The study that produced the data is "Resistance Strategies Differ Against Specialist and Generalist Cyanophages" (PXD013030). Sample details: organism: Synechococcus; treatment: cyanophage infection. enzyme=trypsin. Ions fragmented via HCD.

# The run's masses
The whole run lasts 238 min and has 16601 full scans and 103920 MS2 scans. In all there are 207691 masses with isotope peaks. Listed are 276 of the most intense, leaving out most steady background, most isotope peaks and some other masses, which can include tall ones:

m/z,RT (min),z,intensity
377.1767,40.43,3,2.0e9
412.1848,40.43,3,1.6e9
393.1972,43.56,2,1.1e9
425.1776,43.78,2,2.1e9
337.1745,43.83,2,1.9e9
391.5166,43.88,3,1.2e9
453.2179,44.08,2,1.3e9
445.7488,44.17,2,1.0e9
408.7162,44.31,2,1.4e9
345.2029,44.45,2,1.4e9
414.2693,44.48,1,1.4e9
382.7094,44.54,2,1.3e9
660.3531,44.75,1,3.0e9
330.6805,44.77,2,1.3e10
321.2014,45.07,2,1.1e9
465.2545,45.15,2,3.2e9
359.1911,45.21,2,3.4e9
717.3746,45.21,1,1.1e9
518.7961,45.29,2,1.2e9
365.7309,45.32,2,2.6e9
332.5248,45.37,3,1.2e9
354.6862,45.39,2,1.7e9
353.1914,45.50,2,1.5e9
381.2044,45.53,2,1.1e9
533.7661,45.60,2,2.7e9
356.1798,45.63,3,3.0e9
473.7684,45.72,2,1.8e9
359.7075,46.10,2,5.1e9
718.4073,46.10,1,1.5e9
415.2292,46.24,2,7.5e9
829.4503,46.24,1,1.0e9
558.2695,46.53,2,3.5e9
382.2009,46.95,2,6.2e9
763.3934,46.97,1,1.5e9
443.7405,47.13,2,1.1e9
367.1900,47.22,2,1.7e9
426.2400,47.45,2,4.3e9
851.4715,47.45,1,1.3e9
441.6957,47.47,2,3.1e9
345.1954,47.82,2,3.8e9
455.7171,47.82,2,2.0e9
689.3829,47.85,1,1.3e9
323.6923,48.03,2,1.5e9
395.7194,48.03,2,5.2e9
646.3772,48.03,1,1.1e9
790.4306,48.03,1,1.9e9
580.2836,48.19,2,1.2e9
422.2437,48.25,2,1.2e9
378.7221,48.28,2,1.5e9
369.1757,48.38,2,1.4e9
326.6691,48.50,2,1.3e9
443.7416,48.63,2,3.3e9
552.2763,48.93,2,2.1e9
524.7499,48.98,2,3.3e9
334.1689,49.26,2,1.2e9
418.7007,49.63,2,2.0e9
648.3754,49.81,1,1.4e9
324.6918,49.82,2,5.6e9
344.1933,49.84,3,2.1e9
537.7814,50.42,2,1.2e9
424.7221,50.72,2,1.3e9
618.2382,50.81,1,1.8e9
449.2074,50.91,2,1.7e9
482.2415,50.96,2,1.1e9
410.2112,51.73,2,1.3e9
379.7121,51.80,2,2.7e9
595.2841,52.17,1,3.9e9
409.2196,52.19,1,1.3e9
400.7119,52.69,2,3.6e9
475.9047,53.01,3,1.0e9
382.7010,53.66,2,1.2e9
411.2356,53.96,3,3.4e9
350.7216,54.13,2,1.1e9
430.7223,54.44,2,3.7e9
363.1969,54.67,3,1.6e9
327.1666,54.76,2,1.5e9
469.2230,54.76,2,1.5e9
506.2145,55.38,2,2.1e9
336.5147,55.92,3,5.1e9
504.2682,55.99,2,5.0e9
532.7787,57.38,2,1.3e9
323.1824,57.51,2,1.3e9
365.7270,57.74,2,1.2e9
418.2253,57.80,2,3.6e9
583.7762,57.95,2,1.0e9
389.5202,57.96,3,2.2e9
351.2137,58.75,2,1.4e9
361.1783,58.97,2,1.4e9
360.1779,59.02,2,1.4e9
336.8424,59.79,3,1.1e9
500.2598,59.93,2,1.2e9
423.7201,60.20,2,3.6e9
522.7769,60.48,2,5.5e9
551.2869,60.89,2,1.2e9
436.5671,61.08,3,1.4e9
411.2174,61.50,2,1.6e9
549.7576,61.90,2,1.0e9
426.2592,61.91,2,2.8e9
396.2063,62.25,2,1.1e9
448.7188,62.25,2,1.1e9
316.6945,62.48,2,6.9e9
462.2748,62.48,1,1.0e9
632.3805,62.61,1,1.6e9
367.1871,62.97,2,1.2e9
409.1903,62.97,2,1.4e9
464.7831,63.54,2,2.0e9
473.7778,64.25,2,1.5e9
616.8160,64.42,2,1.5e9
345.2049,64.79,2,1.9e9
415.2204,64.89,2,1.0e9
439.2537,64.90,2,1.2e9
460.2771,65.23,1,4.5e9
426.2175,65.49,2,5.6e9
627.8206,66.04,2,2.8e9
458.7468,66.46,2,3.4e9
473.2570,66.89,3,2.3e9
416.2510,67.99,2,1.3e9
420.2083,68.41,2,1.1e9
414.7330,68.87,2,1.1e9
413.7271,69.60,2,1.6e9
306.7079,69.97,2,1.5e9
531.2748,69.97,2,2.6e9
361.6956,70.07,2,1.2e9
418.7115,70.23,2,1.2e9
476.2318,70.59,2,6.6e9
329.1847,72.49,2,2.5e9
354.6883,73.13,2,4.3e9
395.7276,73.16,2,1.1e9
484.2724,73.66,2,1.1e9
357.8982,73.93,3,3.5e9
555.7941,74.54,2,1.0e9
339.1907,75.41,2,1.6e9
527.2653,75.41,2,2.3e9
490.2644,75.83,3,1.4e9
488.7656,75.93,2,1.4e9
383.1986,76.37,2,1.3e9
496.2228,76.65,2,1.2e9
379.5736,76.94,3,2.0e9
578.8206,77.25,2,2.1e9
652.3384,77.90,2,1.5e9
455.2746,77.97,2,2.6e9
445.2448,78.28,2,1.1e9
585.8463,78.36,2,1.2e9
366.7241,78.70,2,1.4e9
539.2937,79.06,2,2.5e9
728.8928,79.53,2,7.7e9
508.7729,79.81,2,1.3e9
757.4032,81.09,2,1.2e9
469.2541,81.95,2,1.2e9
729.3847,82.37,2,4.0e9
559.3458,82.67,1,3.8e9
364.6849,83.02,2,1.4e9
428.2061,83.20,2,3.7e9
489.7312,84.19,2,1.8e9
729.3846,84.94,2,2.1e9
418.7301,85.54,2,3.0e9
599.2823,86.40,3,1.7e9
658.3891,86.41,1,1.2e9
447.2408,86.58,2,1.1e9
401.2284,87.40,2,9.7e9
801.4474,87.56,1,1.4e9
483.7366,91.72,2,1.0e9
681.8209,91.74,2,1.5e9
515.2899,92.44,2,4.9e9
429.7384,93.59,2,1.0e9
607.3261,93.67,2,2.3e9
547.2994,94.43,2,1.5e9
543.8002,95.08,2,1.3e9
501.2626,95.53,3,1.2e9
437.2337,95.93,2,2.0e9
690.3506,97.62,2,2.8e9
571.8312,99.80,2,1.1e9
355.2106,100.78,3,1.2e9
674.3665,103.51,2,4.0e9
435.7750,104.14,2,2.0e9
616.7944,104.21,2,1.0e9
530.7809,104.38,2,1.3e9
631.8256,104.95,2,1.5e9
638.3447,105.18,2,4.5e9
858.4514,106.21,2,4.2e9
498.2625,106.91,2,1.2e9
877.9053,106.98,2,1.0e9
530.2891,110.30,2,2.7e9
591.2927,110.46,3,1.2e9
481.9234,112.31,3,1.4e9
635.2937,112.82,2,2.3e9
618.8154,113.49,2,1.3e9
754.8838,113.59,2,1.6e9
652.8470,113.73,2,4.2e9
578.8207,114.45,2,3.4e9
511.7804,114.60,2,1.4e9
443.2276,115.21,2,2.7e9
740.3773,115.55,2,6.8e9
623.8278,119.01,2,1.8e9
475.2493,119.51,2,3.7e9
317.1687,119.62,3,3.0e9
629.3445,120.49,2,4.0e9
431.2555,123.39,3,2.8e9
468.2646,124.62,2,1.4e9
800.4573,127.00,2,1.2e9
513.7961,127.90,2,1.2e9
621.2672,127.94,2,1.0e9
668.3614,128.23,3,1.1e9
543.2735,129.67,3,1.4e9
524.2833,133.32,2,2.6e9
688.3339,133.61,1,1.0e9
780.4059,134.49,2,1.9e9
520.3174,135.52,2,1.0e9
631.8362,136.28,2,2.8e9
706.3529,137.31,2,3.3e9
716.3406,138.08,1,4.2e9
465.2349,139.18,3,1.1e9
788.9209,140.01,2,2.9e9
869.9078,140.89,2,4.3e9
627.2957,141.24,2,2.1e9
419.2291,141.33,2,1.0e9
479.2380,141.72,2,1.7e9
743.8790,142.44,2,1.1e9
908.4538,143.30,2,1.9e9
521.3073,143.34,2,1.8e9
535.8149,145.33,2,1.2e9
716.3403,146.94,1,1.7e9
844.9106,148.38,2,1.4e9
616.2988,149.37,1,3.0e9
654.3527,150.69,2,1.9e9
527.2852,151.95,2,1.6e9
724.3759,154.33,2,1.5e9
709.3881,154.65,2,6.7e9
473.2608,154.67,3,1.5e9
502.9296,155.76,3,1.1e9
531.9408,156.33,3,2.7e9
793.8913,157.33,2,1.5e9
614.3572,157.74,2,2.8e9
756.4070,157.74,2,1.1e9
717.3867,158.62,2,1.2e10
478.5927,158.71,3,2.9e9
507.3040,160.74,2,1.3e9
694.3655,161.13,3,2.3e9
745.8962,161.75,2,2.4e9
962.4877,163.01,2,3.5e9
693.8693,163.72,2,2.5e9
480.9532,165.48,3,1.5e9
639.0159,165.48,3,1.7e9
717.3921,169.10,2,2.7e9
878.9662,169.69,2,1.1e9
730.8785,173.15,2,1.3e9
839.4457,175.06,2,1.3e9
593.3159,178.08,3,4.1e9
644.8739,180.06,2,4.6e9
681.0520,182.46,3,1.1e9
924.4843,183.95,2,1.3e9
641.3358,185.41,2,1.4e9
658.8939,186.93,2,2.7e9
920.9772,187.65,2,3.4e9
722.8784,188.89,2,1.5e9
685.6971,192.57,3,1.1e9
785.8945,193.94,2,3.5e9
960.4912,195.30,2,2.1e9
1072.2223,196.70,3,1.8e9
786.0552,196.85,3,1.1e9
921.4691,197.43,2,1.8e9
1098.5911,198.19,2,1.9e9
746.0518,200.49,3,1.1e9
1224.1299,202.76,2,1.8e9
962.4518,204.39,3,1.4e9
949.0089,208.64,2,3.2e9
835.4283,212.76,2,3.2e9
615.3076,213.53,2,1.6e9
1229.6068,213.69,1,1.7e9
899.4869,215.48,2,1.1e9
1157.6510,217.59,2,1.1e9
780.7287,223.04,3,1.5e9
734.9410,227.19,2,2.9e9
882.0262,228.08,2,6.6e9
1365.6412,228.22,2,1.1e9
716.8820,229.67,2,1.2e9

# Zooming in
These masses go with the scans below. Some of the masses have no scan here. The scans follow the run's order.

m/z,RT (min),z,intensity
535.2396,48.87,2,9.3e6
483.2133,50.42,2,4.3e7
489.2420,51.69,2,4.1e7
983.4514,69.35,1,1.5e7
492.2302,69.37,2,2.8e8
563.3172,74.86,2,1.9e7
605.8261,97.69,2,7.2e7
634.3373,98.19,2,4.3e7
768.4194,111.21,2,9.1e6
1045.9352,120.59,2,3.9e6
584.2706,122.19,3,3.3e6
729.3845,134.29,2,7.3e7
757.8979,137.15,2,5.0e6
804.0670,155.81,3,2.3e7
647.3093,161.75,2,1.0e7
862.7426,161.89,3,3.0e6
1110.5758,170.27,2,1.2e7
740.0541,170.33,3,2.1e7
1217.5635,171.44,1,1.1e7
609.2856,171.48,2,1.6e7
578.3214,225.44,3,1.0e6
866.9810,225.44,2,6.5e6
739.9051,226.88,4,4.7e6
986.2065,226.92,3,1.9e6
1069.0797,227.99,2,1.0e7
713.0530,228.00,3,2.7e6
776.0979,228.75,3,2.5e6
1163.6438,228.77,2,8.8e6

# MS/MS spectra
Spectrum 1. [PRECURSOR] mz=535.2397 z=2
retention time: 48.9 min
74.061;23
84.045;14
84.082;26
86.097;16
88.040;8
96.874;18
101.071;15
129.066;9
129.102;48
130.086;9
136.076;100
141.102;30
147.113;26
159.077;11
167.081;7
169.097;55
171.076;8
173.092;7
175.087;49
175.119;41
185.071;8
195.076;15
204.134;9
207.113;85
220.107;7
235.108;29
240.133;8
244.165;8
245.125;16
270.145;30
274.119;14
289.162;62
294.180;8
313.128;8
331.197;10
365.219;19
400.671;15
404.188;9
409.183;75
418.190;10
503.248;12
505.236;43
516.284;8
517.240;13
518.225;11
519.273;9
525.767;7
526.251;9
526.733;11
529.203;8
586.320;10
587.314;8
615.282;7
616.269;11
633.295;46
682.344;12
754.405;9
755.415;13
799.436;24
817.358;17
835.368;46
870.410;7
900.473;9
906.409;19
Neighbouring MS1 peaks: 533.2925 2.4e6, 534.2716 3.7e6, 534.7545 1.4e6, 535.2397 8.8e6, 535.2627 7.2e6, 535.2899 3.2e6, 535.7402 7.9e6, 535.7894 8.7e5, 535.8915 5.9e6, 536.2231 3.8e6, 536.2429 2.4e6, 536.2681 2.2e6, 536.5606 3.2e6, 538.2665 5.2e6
Annotated peaks: y_1 = 175.119, y_2 = 289.162, y_3 = 404.188, y_4 = 505.236, y_5 = 633.295, y_6 = 835.368, y_6 2+ = 418.190, y_7 = 906.409, b_2 = 235.108, y_5-H2O = 615.282, y_5-NH3 = 616.269, y_6-H2O = 817.358, a_2 = 207.113, a_3 = 409.183, internal AW(ox) = 274.119, imm(T) = 74.061, imm(Q-NH3) = 84.045, imm(D) = 88.040, imm(Q) = 101.071, imm(Y) = 136.076
Interpretation: YAW(ox)QTDNR, 90%

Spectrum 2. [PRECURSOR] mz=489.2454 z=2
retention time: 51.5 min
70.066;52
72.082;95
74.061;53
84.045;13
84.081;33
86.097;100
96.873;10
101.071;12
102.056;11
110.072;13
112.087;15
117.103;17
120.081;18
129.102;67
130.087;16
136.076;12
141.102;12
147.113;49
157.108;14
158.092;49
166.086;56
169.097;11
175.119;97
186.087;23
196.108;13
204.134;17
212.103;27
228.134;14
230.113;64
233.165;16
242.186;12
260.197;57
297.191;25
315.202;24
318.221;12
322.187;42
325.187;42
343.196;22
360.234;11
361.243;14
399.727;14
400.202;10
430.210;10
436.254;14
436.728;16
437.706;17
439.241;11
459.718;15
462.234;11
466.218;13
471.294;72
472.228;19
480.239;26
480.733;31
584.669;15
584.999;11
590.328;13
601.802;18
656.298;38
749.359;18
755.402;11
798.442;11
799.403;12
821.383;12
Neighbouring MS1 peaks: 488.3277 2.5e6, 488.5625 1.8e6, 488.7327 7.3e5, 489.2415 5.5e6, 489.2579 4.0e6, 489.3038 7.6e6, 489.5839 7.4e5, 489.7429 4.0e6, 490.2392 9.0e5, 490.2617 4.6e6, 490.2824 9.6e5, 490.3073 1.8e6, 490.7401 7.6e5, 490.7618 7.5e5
Annotated peaks: y_1 = 175.119, y_2 = 322.187, y_7 = 821.383, b_6 = 656.298, y_1-H2O = 157.108, y_1-NH3 = 158.092, precursor-H2O 2+ = 480.239, precursor-NH3 2+ = 480.733, imm(P) = 70.066, imm(E-H2O) = 84.045, imm(E) = 102.056, imm(R-NH3) = 112.087, imm(F) = 120.081
Interpretation: RPSEGEFR, 90%

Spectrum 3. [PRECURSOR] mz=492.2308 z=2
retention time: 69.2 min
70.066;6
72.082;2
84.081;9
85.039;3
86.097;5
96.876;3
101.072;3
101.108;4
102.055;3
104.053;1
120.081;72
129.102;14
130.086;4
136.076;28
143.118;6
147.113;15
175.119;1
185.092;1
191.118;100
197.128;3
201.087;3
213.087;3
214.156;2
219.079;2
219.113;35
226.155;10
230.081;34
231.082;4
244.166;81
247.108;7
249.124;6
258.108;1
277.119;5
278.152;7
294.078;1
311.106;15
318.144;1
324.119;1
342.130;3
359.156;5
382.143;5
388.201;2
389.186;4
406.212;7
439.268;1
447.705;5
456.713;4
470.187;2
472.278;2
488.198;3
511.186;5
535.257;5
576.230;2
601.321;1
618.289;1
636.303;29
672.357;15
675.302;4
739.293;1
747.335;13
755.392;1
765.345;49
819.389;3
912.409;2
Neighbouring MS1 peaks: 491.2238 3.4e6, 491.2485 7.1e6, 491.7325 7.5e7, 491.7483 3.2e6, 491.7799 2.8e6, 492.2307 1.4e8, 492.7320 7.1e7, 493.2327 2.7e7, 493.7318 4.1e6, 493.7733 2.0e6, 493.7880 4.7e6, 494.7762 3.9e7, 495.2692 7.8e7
Annotated peaks: y_1 = 147.113, y_2 = 278.152, y_3 = 406.212, y_4 = 535.257, y_5 = 636.303, y_6 = 765.345, y_7 = 912.409, y_7 2+ = 456.713, b_2 = 219.113, y_1-H2O = 129.102, y_1-NH3 = 130.086, y_3-H2O = 388.201, y_3-NH3 = 389.186, y_5-H2O = 618.289, y_6-H2O = 747.335, y_7-H2O 2+ = 447.705, a_2 = 191.118, internal FE-CO = 249.124, internal EQ = 258.108, internal FE = 277.119, internal TEQ = 359.156, internal ETEQ = 488.198, imm(K-NH3) = 84.081, imm(Q) = 101.072, imm(K) = 101.108, imm(E) = 102.055, imm(M) = 104.053, imm(F) = 120.081
Interpretation: AFETEQMK, 99%
Probable co-eluting peptide: YM(ox)AEIDPK/2 at m/z 491.73, with y_2 = 244.166, b_2 = 311.106, b_3 = 382.143, y_4 = 472.278, b_4 = 511.186, y_5 = 601.321, y_6 = 672.357, b_6 = 739.293, y_7 = 819.389

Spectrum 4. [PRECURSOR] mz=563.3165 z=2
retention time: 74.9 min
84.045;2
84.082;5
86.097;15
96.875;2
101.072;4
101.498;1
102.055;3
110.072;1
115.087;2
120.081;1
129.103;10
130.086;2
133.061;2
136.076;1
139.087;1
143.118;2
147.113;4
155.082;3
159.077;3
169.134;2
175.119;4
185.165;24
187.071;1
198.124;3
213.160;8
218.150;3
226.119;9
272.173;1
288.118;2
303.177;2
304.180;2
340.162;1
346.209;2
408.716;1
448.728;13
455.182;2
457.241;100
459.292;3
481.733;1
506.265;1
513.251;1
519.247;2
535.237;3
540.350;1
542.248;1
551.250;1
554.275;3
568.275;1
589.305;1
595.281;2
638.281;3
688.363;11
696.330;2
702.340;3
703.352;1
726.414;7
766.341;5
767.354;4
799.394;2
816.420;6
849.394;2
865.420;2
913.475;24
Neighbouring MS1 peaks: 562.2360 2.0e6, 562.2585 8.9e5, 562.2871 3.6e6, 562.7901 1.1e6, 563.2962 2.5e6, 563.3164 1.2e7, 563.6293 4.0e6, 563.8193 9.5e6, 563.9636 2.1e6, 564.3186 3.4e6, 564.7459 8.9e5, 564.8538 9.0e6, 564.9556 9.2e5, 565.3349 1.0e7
Annotated peaks: y_1 = 147.113, y_2 = 218.150, y_3 = 346.209, y_4 = 459.292, y_6 = 688.363, y_7 = 816.420, y_7 2+ = 408.716, y_8 = 913.475, y_8 2+ = 457.241, b_2 = 213.160, y_1-H2O = 129.103, y_1-NH3 = 130.086, y_7-NH3 = 799.394, y_8-NH3 2+ = 448.728, a_2 = 185.165, internal PQ-CO = 198.124, internal PQ = 226.119, internal PQN = 340.162, internal PQNDL = 568.275, internal PQNDLQ = 696.330, imm(Q-NH3) = 84.045, imm(K-NH3) = 84.082, imm(L/I) = 86.097, imm(Q) = 101.072
Interpretation: LVPQNDLQAK, 95%

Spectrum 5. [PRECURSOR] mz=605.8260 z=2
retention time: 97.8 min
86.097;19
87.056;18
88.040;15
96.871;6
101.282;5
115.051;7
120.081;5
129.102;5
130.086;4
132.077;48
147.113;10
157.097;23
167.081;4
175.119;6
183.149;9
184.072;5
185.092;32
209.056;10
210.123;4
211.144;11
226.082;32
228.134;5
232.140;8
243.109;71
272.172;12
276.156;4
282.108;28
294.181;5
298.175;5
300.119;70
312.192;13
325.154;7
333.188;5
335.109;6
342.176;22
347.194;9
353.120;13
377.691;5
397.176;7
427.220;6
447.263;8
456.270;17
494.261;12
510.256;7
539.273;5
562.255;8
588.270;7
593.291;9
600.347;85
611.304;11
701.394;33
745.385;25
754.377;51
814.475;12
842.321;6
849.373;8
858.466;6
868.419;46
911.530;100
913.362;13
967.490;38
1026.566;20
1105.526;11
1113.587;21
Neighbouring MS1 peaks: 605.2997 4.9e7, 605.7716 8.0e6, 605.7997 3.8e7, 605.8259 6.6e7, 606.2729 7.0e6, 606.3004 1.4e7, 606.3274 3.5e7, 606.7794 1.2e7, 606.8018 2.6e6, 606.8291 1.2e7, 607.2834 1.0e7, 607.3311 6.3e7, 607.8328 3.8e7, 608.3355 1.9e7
Annotated peaks: y_1 = 175.119, y_3 = 333.188, y_6 = 600.347, y_7 = 701.394, y_8 = 814.475, y_9 = 911.530, y_9 2+ = 456.270, y_10 = 1026.566, y_11 = 1113.587, b_2 = 185.092, b_3 = 300.119, b_4 = 397.176, b_5 = 510.256, b_6 = 611.304, y_9-H2O 2+ = 447.263, b_2-H2O = 167.081, b_3-H2O = 282.108, b_6-H2O = 593.291, a_2 = 157.097, internal PL-CO = 183.149, internal PL = 211.144, internal PLT-H2O = 294.181, internal PLT = 312.192, internal DPLT = 427.220, imm(L/I) = 86.097, imm(D) = 88.040
Interpretation: PSDPLTPAVSAR, 99%
Probable co-eluting peptide: NQVNPYFAEK/2 at m/z 605.30, with y_1 = 147.113, b_2 = 243.109, y_2 = 276.156, b_3 = 342.176, y_3 = 347.194, y_4 = 494.261, y_6 = 754.377, y_7 = 868.419, y_8 = 967.490

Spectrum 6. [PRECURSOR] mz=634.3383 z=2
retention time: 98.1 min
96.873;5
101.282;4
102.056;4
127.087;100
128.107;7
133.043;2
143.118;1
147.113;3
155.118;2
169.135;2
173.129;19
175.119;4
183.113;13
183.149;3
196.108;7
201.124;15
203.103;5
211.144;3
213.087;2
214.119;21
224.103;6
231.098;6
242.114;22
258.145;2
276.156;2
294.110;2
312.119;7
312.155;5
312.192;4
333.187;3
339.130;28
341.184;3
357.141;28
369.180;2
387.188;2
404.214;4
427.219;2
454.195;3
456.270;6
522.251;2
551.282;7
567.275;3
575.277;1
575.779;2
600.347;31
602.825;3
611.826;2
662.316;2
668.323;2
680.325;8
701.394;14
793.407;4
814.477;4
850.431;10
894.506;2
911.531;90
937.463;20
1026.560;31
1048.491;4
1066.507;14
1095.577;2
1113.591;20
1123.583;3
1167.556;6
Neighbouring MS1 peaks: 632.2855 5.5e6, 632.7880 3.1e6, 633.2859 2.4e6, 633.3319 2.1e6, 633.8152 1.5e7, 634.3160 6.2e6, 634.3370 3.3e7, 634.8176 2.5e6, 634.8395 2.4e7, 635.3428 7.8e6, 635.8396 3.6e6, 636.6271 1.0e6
Against scan 5, this peptide measures about 57.02 Da heavier. Recurring here: that scan's y_3, y_6, y_7, y_8, y_9, y_9 2+, y_10 and y_11. Shifted by that mass: that scan's b_2 to 242.114, b_3 to 357.141, b_4 to 454.195, b_5 to 567.275, b_6 to 668.323.
Annotated peaks: y_1 = 175.119, y_3 = 333.187, y_6 = 600.347, y_7 = 701.394, y_8 = 814.477, y_9 = 911.531, y_9 2+ = 456.270, y_10 = 1026.560, y_11 = 1113.591, b_2 = 242.114, b_3 = 357.141, b_4 = 454.195, b_5 = 567.275, b_6 = 668.323, y_9-NH3 = 894.506, y_11-H2O = 1095.577, b_2-H2O = 224.103, b_3-H2O = 339.130, a_1 = 127.087, a_2 = 214.119, internal PL-CO = 183.149, internal PL = 211.144, internal DP = 213.087, internal AVS = 258.145, internal PLT = 312.192, internal DPLT = 427.219
Interpretation: (cam)-PSDPLTPAVSAR, 80%

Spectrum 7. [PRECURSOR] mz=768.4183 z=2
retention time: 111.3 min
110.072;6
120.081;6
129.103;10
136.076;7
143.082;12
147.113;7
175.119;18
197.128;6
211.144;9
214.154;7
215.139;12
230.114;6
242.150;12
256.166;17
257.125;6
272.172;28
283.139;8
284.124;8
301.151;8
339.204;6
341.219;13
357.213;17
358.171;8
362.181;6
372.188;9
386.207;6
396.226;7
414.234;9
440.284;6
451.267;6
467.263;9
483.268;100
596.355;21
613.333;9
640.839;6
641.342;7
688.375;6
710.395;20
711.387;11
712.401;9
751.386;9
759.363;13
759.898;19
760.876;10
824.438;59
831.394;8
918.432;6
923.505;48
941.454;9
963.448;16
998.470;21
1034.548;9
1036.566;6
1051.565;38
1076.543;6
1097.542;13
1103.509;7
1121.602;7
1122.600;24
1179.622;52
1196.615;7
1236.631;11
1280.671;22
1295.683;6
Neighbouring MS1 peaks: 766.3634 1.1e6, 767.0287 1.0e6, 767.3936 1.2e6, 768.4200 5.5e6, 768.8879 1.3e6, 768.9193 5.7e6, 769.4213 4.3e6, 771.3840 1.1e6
Annotated peaks: y_1 = 175.119, y_2 = 272.172, y_4 = 483.268, y_5 = 596.355, y_6 = 710.395, y_7 = 824.438, y_8 = 923.505, y_9 = 1051.565, y_10 = 1122.600, y_11 = 1179.622, y_12 = 1280.671, y_12 2+ = 640.839, b_2 = 143.082, b_3 = 256.166, b_4 = 357.213, b_5 = 414.234, b_7 = 613.333, b_8 = 712.401, y_13-H2O 2+ = 688.375, b_4-H2O = 339.204, b_5-H2O = 396.226, b_6-H2O = 467.263, precursor-NH3 2+ = 759.898, internal LT-H2O = 197.128, internal LP = 211.144, internal LT = 215.139, internal TGA = 230.114, internal GAQ = 257.125, internal TGAQ = 358.171, y_12 2+ isotope = 641.342
Interpretation: AALTGAQVNNLPNPR, 99%

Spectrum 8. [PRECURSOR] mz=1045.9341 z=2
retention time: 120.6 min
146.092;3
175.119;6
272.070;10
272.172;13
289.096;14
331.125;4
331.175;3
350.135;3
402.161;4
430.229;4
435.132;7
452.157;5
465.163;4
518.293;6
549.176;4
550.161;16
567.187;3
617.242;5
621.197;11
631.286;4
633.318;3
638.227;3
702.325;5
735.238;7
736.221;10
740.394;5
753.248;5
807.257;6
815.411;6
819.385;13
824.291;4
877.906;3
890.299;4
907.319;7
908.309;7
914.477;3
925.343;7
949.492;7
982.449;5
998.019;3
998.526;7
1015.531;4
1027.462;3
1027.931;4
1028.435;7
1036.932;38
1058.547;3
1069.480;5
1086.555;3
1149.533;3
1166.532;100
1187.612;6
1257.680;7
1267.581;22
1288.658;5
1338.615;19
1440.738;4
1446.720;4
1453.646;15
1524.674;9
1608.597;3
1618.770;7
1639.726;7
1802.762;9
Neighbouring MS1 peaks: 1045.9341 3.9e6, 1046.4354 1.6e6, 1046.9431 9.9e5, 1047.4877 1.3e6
Annotated peaks: y_1 = 175.119, y_4 = 518.293, y_5 = 633.318, y_7 = 819.385, y_8 = 982.449, y_9 = 1069.480, y_10 = 1166.532, y_11 = 1267.581, y_12 = 1338.615, y_13 = 1453.646, y_14 = 1524.674, y_15 = 1639.726, y_16 = 1802.762, b_2 = 289.096, b_3 = 452.157, b_4 = 567.187, b_5 = 638.227, b_6 = 753.248, b_7 = 824.291, b_8 = 925.343, b_2-NH3 = 272.070, b_3-NH3 = 435.132, b_4-H2O = 549.176, b_4-NH3 = 550.161, b_5-NH3 = 621.197, b_6-H2O = 735.238, b_6-NH3 = 736.221, b_7-NH3 = 807.257, b_8-H2O = 907.319, b_8-NH3 = 908.309, precursor-H2O 2+ = 1036.932, internal YDA = 350.135, internal YDAD = 465.163
Interpretation: QC(cam)YDADATPSYGEDTLER, 99%

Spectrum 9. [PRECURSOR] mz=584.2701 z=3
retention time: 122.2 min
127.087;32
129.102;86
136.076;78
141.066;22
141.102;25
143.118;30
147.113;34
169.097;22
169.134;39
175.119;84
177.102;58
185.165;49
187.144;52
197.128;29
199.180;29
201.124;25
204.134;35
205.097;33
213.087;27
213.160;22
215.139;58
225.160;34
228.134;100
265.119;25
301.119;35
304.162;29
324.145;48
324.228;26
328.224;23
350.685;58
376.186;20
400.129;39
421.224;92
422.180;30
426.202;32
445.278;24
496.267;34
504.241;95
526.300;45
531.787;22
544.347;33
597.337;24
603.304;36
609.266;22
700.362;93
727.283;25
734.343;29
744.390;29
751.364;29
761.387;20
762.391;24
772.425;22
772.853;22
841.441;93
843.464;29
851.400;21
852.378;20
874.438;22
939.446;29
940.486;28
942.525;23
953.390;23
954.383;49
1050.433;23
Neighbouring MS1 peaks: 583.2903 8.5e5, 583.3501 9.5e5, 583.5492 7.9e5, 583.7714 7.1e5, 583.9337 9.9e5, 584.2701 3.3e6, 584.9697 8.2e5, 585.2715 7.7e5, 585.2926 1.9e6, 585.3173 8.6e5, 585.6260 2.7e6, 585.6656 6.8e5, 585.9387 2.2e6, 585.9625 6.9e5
Annotated peaks: none
Interpretation: unidentified

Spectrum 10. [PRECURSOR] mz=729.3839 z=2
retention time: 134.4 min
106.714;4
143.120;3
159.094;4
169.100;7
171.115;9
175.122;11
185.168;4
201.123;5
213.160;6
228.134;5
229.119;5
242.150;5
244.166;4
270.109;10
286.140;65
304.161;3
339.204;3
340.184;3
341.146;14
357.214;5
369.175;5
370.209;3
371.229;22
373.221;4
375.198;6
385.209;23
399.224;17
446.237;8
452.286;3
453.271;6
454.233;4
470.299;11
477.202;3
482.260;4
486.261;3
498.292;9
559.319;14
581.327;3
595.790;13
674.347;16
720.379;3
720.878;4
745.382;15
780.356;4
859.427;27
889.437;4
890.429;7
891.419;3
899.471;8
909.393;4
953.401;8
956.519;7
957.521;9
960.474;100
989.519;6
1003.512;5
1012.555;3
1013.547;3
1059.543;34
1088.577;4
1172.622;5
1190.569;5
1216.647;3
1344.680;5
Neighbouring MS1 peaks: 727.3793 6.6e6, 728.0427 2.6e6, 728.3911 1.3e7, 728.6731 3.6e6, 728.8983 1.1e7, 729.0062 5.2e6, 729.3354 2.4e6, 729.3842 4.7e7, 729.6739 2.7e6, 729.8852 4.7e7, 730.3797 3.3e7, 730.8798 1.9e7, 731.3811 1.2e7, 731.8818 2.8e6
Annotated peaks: y_1 = 175.122, y_2 = 304.161, y_3 = 375.198, y_4 = 446.237, y_5 = 559.319, y_6 = 674.347, y_7 = 745.382, y_8 = 859.427, y_9 = 960.474, y_10 = 1059.543, y_11 = 1172.622, y_13 = 1344.680, b_2 = 171.115, b_3 = 286.140, b_4 = 399.224, b_5 = 498.292, b_6-H2O = 581.327, a_2 = 143.120, a_4 = 371.229, a_5 = 470.299, precursor-H2O 2+ = 720.379, precursor-NH3 2+ = 720.878, internal VT = 201.123, internal LV = 213.160, internal DL = 229.119, internal GDLV = 385.209
Interpretation: IGDLVTNADLAAER, 99%

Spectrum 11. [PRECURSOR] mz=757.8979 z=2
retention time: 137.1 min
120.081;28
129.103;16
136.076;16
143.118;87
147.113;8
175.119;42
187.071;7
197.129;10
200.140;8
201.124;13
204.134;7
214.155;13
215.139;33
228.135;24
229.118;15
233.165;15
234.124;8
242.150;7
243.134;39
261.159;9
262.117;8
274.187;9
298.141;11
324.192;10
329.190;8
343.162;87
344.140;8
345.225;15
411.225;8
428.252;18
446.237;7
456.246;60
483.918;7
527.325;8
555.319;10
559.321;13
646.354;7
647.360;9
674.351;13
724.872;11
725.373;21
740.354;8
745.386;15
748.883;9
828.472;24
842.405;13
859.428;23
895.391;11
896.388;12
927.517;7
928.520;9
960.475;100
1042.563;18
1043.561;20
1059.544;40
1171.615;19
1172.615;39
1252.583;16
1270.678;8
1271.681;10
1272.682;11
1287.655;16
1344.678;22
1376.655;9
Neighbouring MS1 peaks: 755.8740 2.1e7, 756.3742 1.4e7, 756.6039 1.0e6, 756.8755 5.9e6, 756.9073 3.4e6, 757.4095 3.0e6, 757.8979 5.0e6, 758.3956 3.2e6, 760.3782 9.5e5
Relative to scan 10, this peptide measures about 57.03 Da heavier. Recurring here: scan 10's y_4, y_5, y_6, y_7, y_8, y_9, y_10 and y_13. Shifted by that mass: scan 10's b_3 to 343.162, b_4 to 456.246, b_5 to 555.319.
Annotated peaks: y_1 = 175.119, y_4 = 446.237, y_5 = 559.321, y_6 = 674.351, y_7 = 745.386, y_8 = 859.428, y_9 = 960.475, y_10 = 1059.544, y_12 = 1287.655, y_13 = 1344.678, b_2 = 228.135, b_3 = 343.162, b_4 = 456.246, b_5 = 555.319, y_8-NH3 = 842.405, a_1 = 143.118, a_2 = 200.140, a_4 = 428.252, precursor-H2O 2+ = 748.883, internal AD = 187.071, internal VT = 201.124, internal DL = 229.118
Interpretation: (cam)-IGDLVTNADLAAER, 90%

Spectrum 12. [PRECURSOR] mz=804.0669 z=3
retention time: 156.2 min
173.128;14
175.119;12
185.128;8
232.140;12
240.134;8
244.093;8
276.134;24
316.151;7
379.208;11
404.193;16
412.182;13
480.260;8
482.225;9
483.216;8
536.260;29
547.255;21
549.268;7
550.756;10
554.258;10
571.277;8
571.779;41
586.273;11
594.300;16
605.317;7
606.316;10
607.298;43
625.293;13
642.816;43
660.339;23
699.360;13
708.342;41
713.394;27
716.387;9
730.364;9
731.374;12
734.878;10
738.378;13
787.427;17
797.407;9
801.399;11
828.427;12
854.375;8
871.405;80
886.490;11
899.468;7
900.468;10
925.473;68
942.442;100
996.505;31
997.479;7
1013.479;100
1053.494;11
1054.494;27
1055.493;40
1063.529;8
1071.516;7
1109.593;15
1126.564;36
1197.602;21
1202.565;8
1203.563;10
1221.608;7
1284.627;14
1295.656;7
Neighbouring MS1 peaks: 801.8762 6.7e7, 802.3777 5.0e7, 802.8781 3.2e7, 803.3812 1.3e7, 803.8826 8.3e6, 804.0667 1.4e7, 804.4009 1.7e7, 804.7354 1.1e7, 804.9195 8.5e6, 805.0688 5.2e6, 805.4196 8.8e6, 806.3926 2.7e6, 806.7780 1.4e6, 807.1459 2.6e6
Annotated peaks: y_1 = 175.119, y_2 = 232.140, y_3 = 379.208, y_4 = 480.260, y_5 = 594.300, y_6 = 708.342, y_7 = 871.405, y_8 = 942.442, y_9 = 1013.479, y_10 = 1126.564, y_11 = 1197.602, b_6 = 660.339, b_8 = 828.427, b_9 = 899.468, b_11 = 1071.516, b_11 2+ = 536.260, b_12 2+ = 571.779, b_13 2+ = 607.298, b_14 = 1284.627, b_14 2+ = 642.816, b_15 2+ = 699.360, b_16 2+ = 734.878, y_7-NH3 = 854.375, b_11-NH3 = 1054.494, internal AL = 185.128, internal APA = 240.134, internal AGD = 244.093, internal PAAGD = 412.182, internal PAAGDA = 483.216
Interpretation: LKAM(ox)EAPAAGDAAALAAYNNTFGR, 99%

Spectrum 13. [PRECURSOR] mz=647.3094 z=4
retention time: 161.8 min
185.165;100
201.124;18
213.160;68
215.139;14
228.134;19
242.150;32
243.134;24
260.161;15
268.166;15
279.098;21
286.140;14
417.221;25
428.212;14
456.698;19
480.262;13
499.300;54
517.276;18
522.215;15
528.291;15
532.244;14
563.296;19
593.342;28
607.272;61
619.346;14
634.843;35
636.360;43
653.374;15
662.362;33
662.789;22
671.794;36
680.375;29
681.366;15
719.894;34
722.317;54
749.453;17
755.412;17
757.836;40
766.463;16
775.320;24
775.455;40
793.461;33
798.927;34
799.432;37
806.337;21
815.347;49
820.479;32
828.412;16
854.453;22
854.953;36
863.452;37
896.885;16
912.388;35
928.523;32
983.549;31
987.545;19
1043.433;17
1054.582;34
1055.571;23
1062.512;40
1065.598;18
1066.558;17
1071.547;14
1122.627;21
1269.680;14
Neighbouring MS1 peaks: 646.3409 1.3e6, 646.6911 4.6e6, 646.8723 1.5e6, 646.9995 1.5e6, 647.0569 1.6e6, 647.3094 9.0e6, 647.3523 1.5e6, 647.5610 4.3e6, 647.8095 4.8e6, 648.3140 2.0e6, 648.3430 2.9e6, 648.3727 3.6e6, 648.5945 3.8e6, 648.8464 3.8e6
Annotated peaks: y_4 = 417.221, y_5 = 532.244, y_7 = 775.320, y_8 = 912.388, y_8 2+ = 456.698, y_9 = 1043.433, y_9 2+ = 522.215, y_11 2+ = 607.272, y_12 2+ = 671.794, y_13 2+ = 722.317, y_14 2+ = 757.836, y_15 2+ = 815.347, y_16 2+ = 896.885, b_5 = 480.262, b_6 = 593.342, b_7 = 680.375, b_8 = 793.461, b_10 = 1071.547, y_12-H2O 2+ = 662.789, y_15-H2O 2+ = 806.337, b_7-H2O = 662.362, b_8-H2O = 775.455, b_16-H2O 2+ = 828.412
Interpretation: VATHALSLYDATEGLMHQDDGQGR via the M+1 peak, 99%

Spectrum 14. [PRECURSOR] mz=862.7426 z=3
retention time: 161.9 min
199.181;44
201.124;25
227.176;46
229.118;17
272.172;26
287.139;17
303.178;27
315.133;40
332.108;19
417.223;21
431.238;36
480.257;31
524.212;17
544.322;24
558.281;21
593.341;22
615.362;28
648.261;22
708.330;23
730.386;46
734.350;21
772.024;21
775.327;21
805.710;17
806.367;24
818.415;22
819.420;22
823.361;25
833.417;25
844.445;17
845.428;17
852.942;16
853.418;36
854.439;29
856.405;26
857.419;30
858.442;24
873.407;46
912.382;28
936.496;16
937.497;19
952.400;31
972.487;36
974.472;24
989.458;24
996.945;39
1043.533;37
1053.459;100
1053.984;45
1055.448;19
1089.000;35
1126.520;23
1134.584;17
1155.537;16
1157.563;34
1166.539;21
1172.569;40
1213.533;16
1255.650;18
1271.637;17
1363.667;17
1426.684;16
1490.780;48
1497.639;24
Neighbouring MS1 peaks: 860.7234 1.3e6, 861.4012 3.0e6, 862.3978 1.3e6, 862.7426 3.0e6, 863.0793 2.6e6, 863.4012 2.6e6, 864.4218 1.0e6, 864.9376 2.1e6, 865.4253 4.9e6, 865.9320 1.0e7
Annotated peaks: y_4 = 417.223, y_7 = 775.327, y_8 = 912.382, y_11 = 1213.533, y_18 2+ = 996.945, y_20 2+ = 1089.000, y_21 3+ = 772.024, y_22 3+ = 805.710, b_5 = 480.257, b_6 = 593.341, y_6-H2O 2+ = 315.133, y_14-NH3 = 1497.639, precursor-H2O 3+ = 856.405
Interpretation: VATHALSLYDATEGLMHQDDGQGR via the M+1 peak, 90%

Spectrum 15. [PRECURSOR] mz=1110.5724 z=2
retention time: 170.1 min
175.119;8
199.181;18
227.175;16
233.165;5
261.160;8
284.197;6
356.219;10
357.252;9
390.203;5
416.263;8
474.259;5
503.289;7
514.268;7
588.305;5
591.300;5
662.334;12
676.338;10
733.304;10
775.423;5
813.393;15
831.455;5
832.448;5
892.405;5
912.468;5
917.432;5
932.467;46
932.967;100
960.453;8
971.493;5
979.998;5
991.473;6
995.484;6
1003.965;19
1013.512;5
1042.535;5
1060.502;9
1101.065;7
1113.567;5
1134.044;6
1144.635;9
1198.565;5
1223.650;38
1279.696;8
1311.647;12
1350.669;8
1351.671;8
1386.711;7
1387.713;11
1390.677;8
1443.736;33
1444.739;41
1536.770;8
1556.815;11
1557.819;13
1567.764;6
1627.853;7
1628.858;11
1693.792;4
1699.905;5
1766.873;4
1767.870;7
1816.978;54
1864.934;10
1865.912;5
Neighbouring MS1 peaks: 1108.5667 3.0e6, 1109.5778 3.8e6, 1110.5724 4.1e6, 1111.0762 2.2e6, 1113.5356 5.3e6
Annotated peaks: y_1 = 175.119, y_7 = 676.338, y_8 = 813.393, y_9 = 912.468, y_10 = 1013.512, y_12 = 1223.650, y_13 = 1386.711, y_14 = 1443.736, y_15 = 1556.815, y_16 = 1627.853, b_2 = 261.160, b_5 = 591.300, b_6 = 662.334, b_7 = 775.423, b_8 = 832.448, a_2 = 233.165, precursor-NH3 2+ = 1101.065, y_13 isotope = 1387.713, y_14 isotope = 1444.739, y_15 isotope = 1557.819, y_16 isotope = 1628.858
Interpretation: FLMQAAIGYPLTVHGTGGQTR via the M+2 peak, 90%

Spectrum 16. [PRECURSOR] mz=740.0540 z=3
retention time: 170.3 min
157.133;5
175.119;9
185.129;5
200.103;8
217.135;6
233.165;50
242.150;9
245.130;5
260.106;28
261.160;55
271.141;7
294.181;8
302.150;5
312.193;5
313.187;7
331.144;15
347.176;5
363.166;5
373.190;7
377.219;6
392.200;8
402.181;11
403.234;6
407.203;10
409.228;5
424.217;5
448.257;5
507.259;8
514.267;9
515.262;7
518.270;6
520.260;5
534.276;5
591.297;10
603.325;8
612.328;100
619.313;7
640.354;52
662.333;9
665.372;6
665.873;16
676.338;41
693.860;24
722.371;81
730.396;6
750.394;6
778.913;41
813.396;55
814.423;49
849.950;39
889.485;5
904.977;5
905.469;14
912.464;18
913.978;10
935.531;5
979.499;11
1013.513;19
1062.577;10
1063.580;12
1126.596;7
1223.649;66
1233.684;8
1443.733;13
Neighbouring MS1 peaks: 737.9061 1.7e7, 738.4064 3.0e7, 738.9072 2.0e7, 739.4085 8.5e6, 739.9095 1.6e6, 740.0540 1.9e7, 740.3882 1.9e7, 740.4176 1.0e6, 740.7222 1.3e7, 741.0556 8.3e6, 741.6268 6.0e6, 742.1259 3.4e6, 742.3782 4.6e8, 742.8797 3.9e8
Annotated peaks: y_1 = 175.119, y_5 = 518.270, y_6 = 619.313, y_7 = 676.338, y_8 = 813.396, y_8 2+ = 407.203, y_9 = 912.464, y_10 = 1013.513, y_10 2+ = 507.259, y_11 = 1126.596, y_12 = 1223.649, y_12 2+ = 612.328, y_13 2+ = 693.860, y_14 = 1443.733, y_14 2+ = 722.371, y_15 2+ = 778.913, y_17 2+ = 849.950, y_18 2+ = 913.978, y_19 2+ = 979.499, b_2 = 261.160, b_3 = 392.200, b_4 = 520.260, b_5 = 591.297, b_6 = 662.333, y_12-H2O 2+ = 603.325, y_18-H2O 2+ = 904.977, y_18-NH3 2+ = 905.469, a_2 = 233.165, internal AI-CO = 157.133, internal AI = 185.129, internal QA = 200.103, internal AIG = 242.150, internal LM = 245.130, internal MQ = 260.106, internal QAA = 271.141, internal PLT-H2O = 294.181, internal PLT = 312.193, internal AAIG = 313.187, internal MQA = 331.144, internal LMQ = 373.190, internal MQAA = 402.181
Interpretation: FLMQAAIGYPLTVHGTGGQTR, 99%

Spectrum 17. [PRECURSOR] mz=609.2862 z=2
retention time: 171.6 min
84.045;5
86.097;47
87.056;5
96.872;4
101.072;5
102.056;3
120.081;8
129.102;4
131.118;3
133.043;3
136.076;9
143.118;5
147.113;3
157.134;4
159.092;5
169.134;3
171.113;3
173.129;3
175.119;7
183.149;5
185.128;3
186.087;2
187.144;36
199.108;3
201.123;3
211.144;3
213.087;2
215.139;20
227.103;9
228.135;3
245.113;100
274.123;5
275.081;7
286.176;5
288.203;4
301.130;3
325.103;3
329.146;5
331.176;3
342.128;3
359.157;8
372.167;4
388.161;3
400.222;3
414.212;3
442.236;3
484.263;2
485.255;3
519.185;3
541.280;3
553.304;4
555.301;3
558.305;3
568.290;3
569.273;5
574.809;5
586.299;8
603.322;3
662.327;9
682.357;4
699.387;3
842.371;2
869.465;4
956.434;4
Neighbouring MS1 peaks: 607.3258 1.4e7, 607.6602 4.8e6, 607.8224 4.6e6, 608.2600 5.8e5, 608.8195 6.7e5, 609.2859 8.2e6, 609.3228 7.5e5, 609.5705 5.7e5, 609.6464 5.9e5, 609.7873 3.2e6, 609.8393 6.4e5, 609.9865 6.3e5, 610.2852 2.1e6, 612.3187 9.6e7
Annotated peaks: y_2 = 245.113, y_3 = 359.157, y_4 = 519.185, b_2 = 215.139, b_3 = 286.176, b_4 = 400.222, b_5 = 586.299, b_6 = 699.387, y_2-H2O = 227.103, y_3-NH3 = 342.128, b_5-H2O = 568.290, b_5-NH3 = 569.273, b_6-NH3 = 682.357, b_8-NH3 = 956.434, a_2 = 187.144, a_5 = 558.305, internal LA-CO = 157.134, internal LA = 185.128, internal AN = 186.087, internal IC(cam) = 274.123, internal C(cam)N = 275.081, internal NW = 301.130, internal ANW = 372.167, internal NWI = 414.212, internal LANW = 485.255, imm(E-H2O) = 84.045, imm(L/I) = 86.097, imm(N) = 87.056, imm(E) = 102.056, imm(C(cam)) = 133.043, imm(W) = 159.092
Interpretation: TLANWIC(cam)NPE, 99%

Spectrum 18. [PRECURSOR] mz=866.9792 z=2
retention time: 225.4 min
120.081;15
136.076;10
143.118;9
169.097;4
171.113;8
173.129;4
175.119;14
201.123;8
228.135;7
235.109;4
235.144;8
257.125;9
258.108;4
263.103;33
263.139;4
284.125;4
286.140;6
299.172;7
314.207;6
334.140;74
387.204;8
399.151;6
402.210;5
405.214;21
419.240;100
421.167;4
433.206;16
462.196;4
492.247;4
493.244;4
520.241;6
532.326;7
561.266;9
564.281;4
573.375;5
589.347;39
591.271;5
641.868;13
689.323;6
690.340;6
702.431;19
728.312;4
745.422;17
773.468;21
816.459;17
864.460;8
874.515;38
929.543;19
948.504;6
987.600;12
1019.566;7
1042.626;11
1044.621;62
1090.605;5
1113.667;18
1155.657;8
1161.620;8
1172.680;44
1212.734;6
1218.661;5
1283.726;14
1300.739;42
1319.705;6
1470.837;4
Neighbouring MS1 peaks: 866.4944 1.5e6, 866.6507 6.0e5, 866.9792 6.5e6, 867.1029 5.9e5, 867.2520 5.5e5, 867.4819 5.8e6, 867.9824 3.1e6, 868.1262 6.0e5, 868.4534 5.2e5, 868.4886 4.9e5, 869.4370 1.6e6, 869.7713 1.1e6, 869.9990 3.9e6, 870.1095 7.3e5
Annotated peaks: y_1 = 175.119, y_3 = 419.240, y_4 = 532.326, y_5 = 589.347, y_6 = 702.431, y_7 = 773.468, y_8 = 874.515, y_9 = 987.600, y_10 = 1044.621, y_11 = 1172.680, y_12 = 1300.739, y_14 = 1470.837, b_2 = 263.103, b_3 = 334.140, b_4 = 433.206, b_5 = 561.266, b_6 = 689.323, y_3-NH3 = 402.210, y_11-NH3 = 1155.657, y_12-H2O 2+ = 641.868, a_2 = 235.109, a_4 = 405.214, internal AV-CO = 143.118, internal AV = 171.113, internal VQ = 228.135, internal QQ = 257.125, internal DAV = 286.140, internal AVQ = 299.172, imm(F) = 120.081
Interpretation: FDAVQQGLTALGIPFR, 90%

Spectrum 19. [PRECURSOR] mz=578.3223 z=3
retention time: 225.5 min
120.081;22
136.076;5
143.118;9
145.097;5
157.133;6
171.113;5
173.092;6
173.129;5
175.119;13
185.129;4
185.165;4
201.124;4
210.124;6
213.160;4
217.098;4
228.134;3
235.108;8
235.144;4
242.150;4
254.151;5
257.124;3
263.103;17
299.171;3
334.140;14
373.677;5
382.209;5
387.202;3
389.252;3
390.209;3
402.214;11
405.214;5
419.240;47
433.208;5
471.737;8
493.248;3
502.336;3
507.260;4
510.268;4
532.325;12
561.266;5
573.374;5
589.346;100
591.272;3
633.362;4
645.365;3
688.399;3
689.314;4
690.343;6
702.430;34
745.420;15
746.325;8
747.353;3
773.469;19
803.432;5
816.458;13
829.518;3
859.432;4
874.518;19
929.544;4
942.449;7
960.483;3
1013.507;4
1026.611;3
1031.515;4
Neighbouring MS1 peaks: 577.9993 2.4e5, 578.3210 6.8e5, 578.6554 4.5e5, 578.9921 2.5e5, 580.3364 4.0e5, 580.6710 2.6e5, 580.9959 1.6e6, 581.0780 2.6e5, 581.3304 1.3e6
Same neutral mass as scan 18, at another charge and at about the same time. Recurring here: that scan's b_5, y_1, y_3, y_4, y_5, y_6, y_7 and y_8.
Annotated peaks: y_1 = 175.119, y_3 = 419.240, y_3 2+ = 210.124, y_4 = 532.325, y_5 = 589.346, y_6 = 702.430, y_7 = 773.469, y_8 = 874.518, b_2 = 263.103, b_3 = 334.140, b_4 = 433.208, b_5 = 561.266, b_8 = 859.432, b_9 = 960.483, b_10 = 1031.515, y_3-NH3 = 402.214, y_10-H2O = 1026.611, b_10-H2O = 1013.507, a_2 = 235.108, a_4 = 405.214, internal AV-CO = 143.118, internal TA-CO = 145.097, internal AL-CO = 157.133, internal AV = 171.113, internal TA = 173.092, internal AL = 185.129, internal VQ = 228.134, internal ALG = 242.150, internal QQ = 257.124, internal AVQ = 299.171, imm(F) = 120.081
Interpretation: FDAVQQGLTALGIPFR, 90%

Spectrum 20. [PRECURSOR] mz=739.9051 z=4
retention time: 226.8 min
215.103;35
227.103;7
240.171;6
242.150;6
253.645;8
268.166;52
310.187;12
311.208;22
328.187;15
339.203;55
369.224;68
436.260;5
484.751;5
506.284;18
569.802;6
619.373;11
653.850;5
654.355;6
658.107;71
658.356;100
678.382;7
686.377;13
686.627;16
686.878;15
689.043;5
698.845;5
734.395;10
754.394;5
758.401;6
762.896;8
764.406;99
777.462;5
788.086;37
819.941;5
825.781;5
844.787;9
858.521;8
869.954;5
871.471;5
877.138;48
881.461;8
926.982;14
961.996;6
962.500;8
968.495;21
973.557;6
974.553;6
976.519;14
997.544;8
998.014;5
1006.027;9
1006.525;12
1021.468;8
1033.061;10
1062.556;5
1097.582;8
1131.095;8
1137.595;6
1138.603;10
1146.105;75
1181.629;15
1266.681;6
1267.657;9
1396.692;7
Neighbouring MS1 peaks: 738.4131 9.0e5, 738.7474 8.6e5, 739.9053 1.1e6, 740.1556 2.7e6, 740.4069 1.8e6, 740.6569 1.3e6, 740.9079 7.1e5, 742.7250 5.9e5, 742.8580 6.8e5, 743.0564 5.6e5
Annotated peaks: y_3 = 369.224, y_4 = 506.284, y_4 2+ = 253.645, y_5 = 619.373, y_5 2+ = 310.187, y_6 = 734.395, y_7 = 881.461, y_8 = 968.495, y_8 2+ = 484.751, y_10 = 1138.603, y_10 2+ = 569.802, y_11 = 1267.657, y_12 = 1396.692, y_12 2+ = 698.845, y_13 2+ = 762.896, y_15 2+ = 869.954, y_16 2+ = 926.982, y_17 2+ = 976.519, y_18 2+ = 1033.061, y_18 3+ = 689.043, y_19 2+ = 1097.582, y_20 2+ = 1146.105, y_20 3+ = 764.406, y_21 2+ = 1181.629, y_21 3+ = 788.086, y_22 3+ = 825.781, y_23 2+ = 1266.681, y_23 3+ = 844.787, y_24 3+ = 877.138, y_24 4+ = 658.107, y_25 4+ = 686.377, b_2 = 215.103, b_3 = 328.187, y_20-NH3 2+ = 1137.595, internal PE = 227.103, internal GLA = 242.150, internal LPG = 268.166, internal PGLA = 339.203, y_24 4+ isotope = 658.356, y_25 4+ isotope = 686.627, y_25 4+ 2nd isotope = 686.878
Interpretation: VDLPGLAPELVNTLKEEGISFDIHPPR, 90%

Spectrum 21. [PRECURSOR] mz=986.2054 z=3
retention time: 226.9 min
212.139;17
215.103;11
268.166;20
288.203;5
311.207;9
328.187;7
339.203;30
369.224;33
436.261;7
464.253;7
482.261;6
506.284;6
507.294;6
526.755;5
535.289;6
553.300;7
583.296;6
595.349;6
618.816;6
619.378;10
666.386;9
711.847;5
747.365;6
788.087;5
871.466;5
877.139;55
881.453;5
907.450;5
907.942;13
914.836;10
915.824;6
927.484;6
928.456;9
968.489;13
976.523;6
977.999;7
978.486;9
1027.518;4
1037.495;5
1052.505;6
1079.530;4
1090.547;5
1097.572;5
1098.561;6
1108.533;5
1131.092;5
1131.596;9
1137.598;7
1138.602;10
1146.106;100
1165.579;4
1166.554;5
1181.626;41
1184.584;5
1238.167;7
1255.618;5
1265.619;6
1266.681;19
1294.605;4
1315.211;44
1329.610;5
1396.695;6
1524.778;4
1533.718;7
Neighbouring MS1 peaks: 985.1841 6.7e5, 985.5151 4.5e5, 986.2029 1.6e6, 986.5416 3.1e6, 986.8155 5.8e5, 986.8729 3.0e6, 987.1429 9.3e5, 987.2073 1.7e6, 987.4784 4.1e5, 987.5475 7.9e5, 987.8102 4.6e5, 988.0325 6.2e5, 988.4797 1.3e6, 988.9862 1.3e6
The same neutral mass as scan 20, in a different charge state and at about the same time. The peaks in common include scan 20's y_10, y_12, y_17 2+, y_19 2+, y_20 2+, y_21 2+, y_23 2+ and y_24 3+.
Annotated peaks: y_3 = 369.224, y_4 = 506.284, y_5 = 619.378, y_7 = 881.453, y_8 = 968.489, y_10 = 1138.602, y_12 = 1396.695, y_13 = 1524.778, y_17 2+ = 976.523, y_19 2+ = 1097.572, y_20 2+ = 1146.106, y_21 2+ = 1181.626, y_22 2+ = 1238.167, y_23 2+ = 1266.681, y_24 2+ = 1315.211, y_24 3+ = 877.139, y_25 3+ = 914.836, b_2 = 215.103, b_3 = 328.187, b_5 = 482.261, b_6 = 595.349, b_7 = 666.386, y_20-NH3 2+ = 1137.598, b_5-H2O = 464.253, internal LPG = 268.166, internal PGLA = 339.203, internal PELVN = 553.300
Interpretation: VDLPGLAPELVNTLKEEGISFDIHPPR, 90%

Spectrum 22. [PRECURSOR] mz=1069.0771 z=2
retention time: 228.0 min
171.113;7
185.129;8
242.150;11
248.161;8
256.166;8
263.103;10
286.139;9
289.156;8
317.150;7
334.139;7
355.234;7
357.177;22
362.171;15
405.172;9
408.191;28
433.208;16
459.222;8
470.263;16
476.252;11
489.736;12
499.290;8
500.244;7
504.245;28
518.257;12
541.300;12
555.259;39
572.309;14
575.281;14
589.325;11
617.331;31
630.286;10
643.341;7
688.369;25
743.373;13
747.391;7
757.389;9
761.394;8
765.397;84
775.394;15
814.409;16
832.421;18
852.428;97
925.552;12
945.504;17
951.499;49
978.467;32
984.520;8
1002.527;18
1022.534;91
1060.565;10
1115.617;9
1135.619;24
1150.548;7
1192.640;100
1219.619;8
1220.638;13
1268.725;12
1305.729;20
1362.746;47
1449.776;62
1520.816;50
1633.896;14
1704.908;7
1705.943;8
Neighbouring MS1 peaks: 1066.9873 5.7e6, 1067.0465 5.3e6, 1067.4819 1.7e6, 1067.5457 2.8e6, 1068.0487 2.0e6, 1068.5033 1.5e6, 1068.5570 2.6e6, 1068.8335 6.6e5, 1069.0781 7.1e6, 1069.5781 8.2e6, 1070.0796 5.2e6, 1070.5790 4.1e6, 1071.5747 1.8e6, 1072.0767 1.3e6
Annotated peaks: y_2 = 248.161, y_3 = 408.191, y_4 = 555.259, y_6 = 765.397, y_7 = 852.428, y_8 = 951.499, y_9 = 1022.534, y_10 = 1135.619, y_11 = 1192.640, y_12 = 1305.729, y_13 = 1362.746, y_14 = 1449.776, y_15 = 1520.816, y_16 = 1633.896, b_2 = 263.103, b_3 = 362.171, b_4 = 433.208, b_5 = 504.245, b_6 = 617.331, b_7 = 688.369, b_8 = 775.394, b_9 = 832.421, b_10 = 945.504, b_11 = 1002.527, b_12 = 1115.617, y_6-H2O = 747.391, b_8-H2O = 757.389, b_9-H2O = 814.409, b_11-H2O = 984.520, a_5 = 476.252, precursor-NH3 2+ = 1060.565, internal VA = 171.113, internal AL = 185.129, internal VAA = 242.150, internal AAL = 256.166, internal DVA = 286.139, internal VAAL = 355.234, internal DVAA = 357.177
Interpretation: FDVAALASGLGIAVSPIFC(cam)TK, 99%

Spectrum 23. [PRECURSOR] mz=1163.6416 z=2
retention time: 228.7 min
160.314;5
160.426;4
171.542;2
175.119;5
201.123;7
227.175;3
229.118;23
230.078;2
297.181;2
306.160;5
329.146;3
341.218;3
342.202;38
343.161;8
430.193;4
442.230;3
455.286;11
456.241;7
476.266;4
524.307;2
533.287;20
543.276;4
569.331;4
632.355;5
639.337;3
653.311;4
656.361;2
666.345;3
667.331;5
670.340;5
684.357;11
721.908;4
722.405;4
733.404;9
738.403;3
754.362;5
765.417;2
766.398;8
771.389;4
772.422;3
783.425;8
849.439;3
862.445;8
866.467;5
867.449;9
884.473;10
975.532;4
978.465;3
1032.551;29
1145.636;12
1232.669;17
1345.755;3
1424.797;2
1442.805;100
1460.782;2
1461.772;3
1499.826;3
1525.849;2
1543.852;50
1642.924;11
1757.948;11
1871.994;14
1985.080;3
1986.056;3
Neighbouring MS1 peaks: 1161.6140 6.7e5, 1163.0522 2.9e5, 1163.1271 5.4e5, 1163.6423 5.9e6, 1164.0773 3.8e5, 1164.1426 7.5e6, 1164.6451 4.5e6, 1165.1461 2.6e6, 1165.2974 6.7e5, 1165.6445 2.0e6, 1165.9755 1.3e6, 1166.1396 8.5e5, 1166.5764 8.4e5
Annotated peaks: y_1 = 175.119, y_2 = 306.160, y_4 = 476.266, y_5 = 533.287, y_6 = 632.355, y_7 = 733.404, y_8 = 862.445, y_9 = 975.532, y_10 = 1032.551, y_11 = 1145.636, y_12 = 1232.669, y_13 = 1345.755, y_14 = 1442.805, y_14 2+ = 721.908, y_15 = 1543.852, y_16 = 1642.924, y_17 = 1757.948, y_18 = 1871.994, y_19 = 1985.080, b_2 = 229.118, b_3 = 342.202, b_4 = 455.286, b_5 = 569.331, b_6 = 684.357, b_7 = 783.425, b_8 = 884.473, y_14-H2O = 1424.797, y_15-H2O = 1525.849, b_6-H2O = 666.345, b_6-NH3 = 667.331, b_7-H2O = 765.417, b_7-NH3 = 766.398, b_8-H2O = 866.467, b_8-NH3 = 867.449, a_2 = 201.123, a_6 = 656.361, internal LL = 227.175, internal ND = 230.078, internal NDV = 329.146, internal LLN = 341.218, internal LND = 343.161, internal NDVT = 430.193, internal LNDV = 442.230, y_14 2+ isotope = 722.405
Interpretation: DLLLNDVTPLSLGLETVGGLMR, 99%

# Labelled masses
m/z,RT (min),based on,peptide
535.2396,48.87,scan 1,YAW(ox)QTDNR
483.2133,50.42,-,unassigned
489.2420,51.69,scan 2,RPSEGEFR
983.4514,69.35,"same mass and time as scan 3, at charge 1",AFETEQMK
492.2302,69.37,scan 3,AFETEQMK
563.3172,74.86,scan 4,LVPQNDLQAK
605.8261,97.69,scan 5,PSDPLTPAVSAR
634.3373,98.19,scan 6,(cam)-PSDPLTPAVSAR (uncertain)
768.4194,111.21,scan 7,AALTGAQVNNLPNPR
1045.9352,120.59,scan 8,QC(cam)YDADATPSYGEDTLER
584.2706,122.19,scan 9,unassigned
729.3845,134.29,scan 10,IGDLVTNADLAAER
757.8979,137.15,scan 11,(cam)-IGDLVTNADLAAER
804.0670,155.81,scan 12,LKAM(ox)EAPAAGDAAALAAYNNTFGR
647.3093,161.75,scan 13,VATHALSLYDATEGLMHQDDGQGR via the M+1 peak
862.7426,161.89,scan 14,VATHALSLYDATEGLMHQDDGQGR via the M+1 peak
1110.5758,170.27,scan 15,FLMQAAIGYPLTVHGTGGQTR via the M+2 peak
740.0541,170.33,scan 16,FLMQAAIGYPLTVHGTGGQTR
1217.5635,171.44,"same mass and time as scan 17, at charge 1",TLANWIC(cam)NPE
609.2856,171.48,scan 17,TLANWIC(cam)NPE
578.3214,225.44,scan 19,FDAVQQGLTALGIPFR
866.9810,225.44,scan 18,FDAVQQGLTALGIPFR
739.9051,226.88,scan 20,VDLPGLAPELVNTLKEEGISFDIHPPR
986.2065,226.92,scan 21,VDLPGLAPELVNTLKEEGISFDIHPPR
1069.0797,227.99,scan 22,FDVAALASGLGIAVSPIFC(cam)TK
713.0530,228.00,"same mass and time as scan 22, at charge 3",FDVAALASGLGIAVSPIFC(cam)TK
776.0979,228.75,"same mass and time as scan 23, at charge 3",DLLLNDVTPLSLGLETVGGLMR
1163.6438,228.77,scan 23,DLLLNDVTPLSLGLETVGGLMR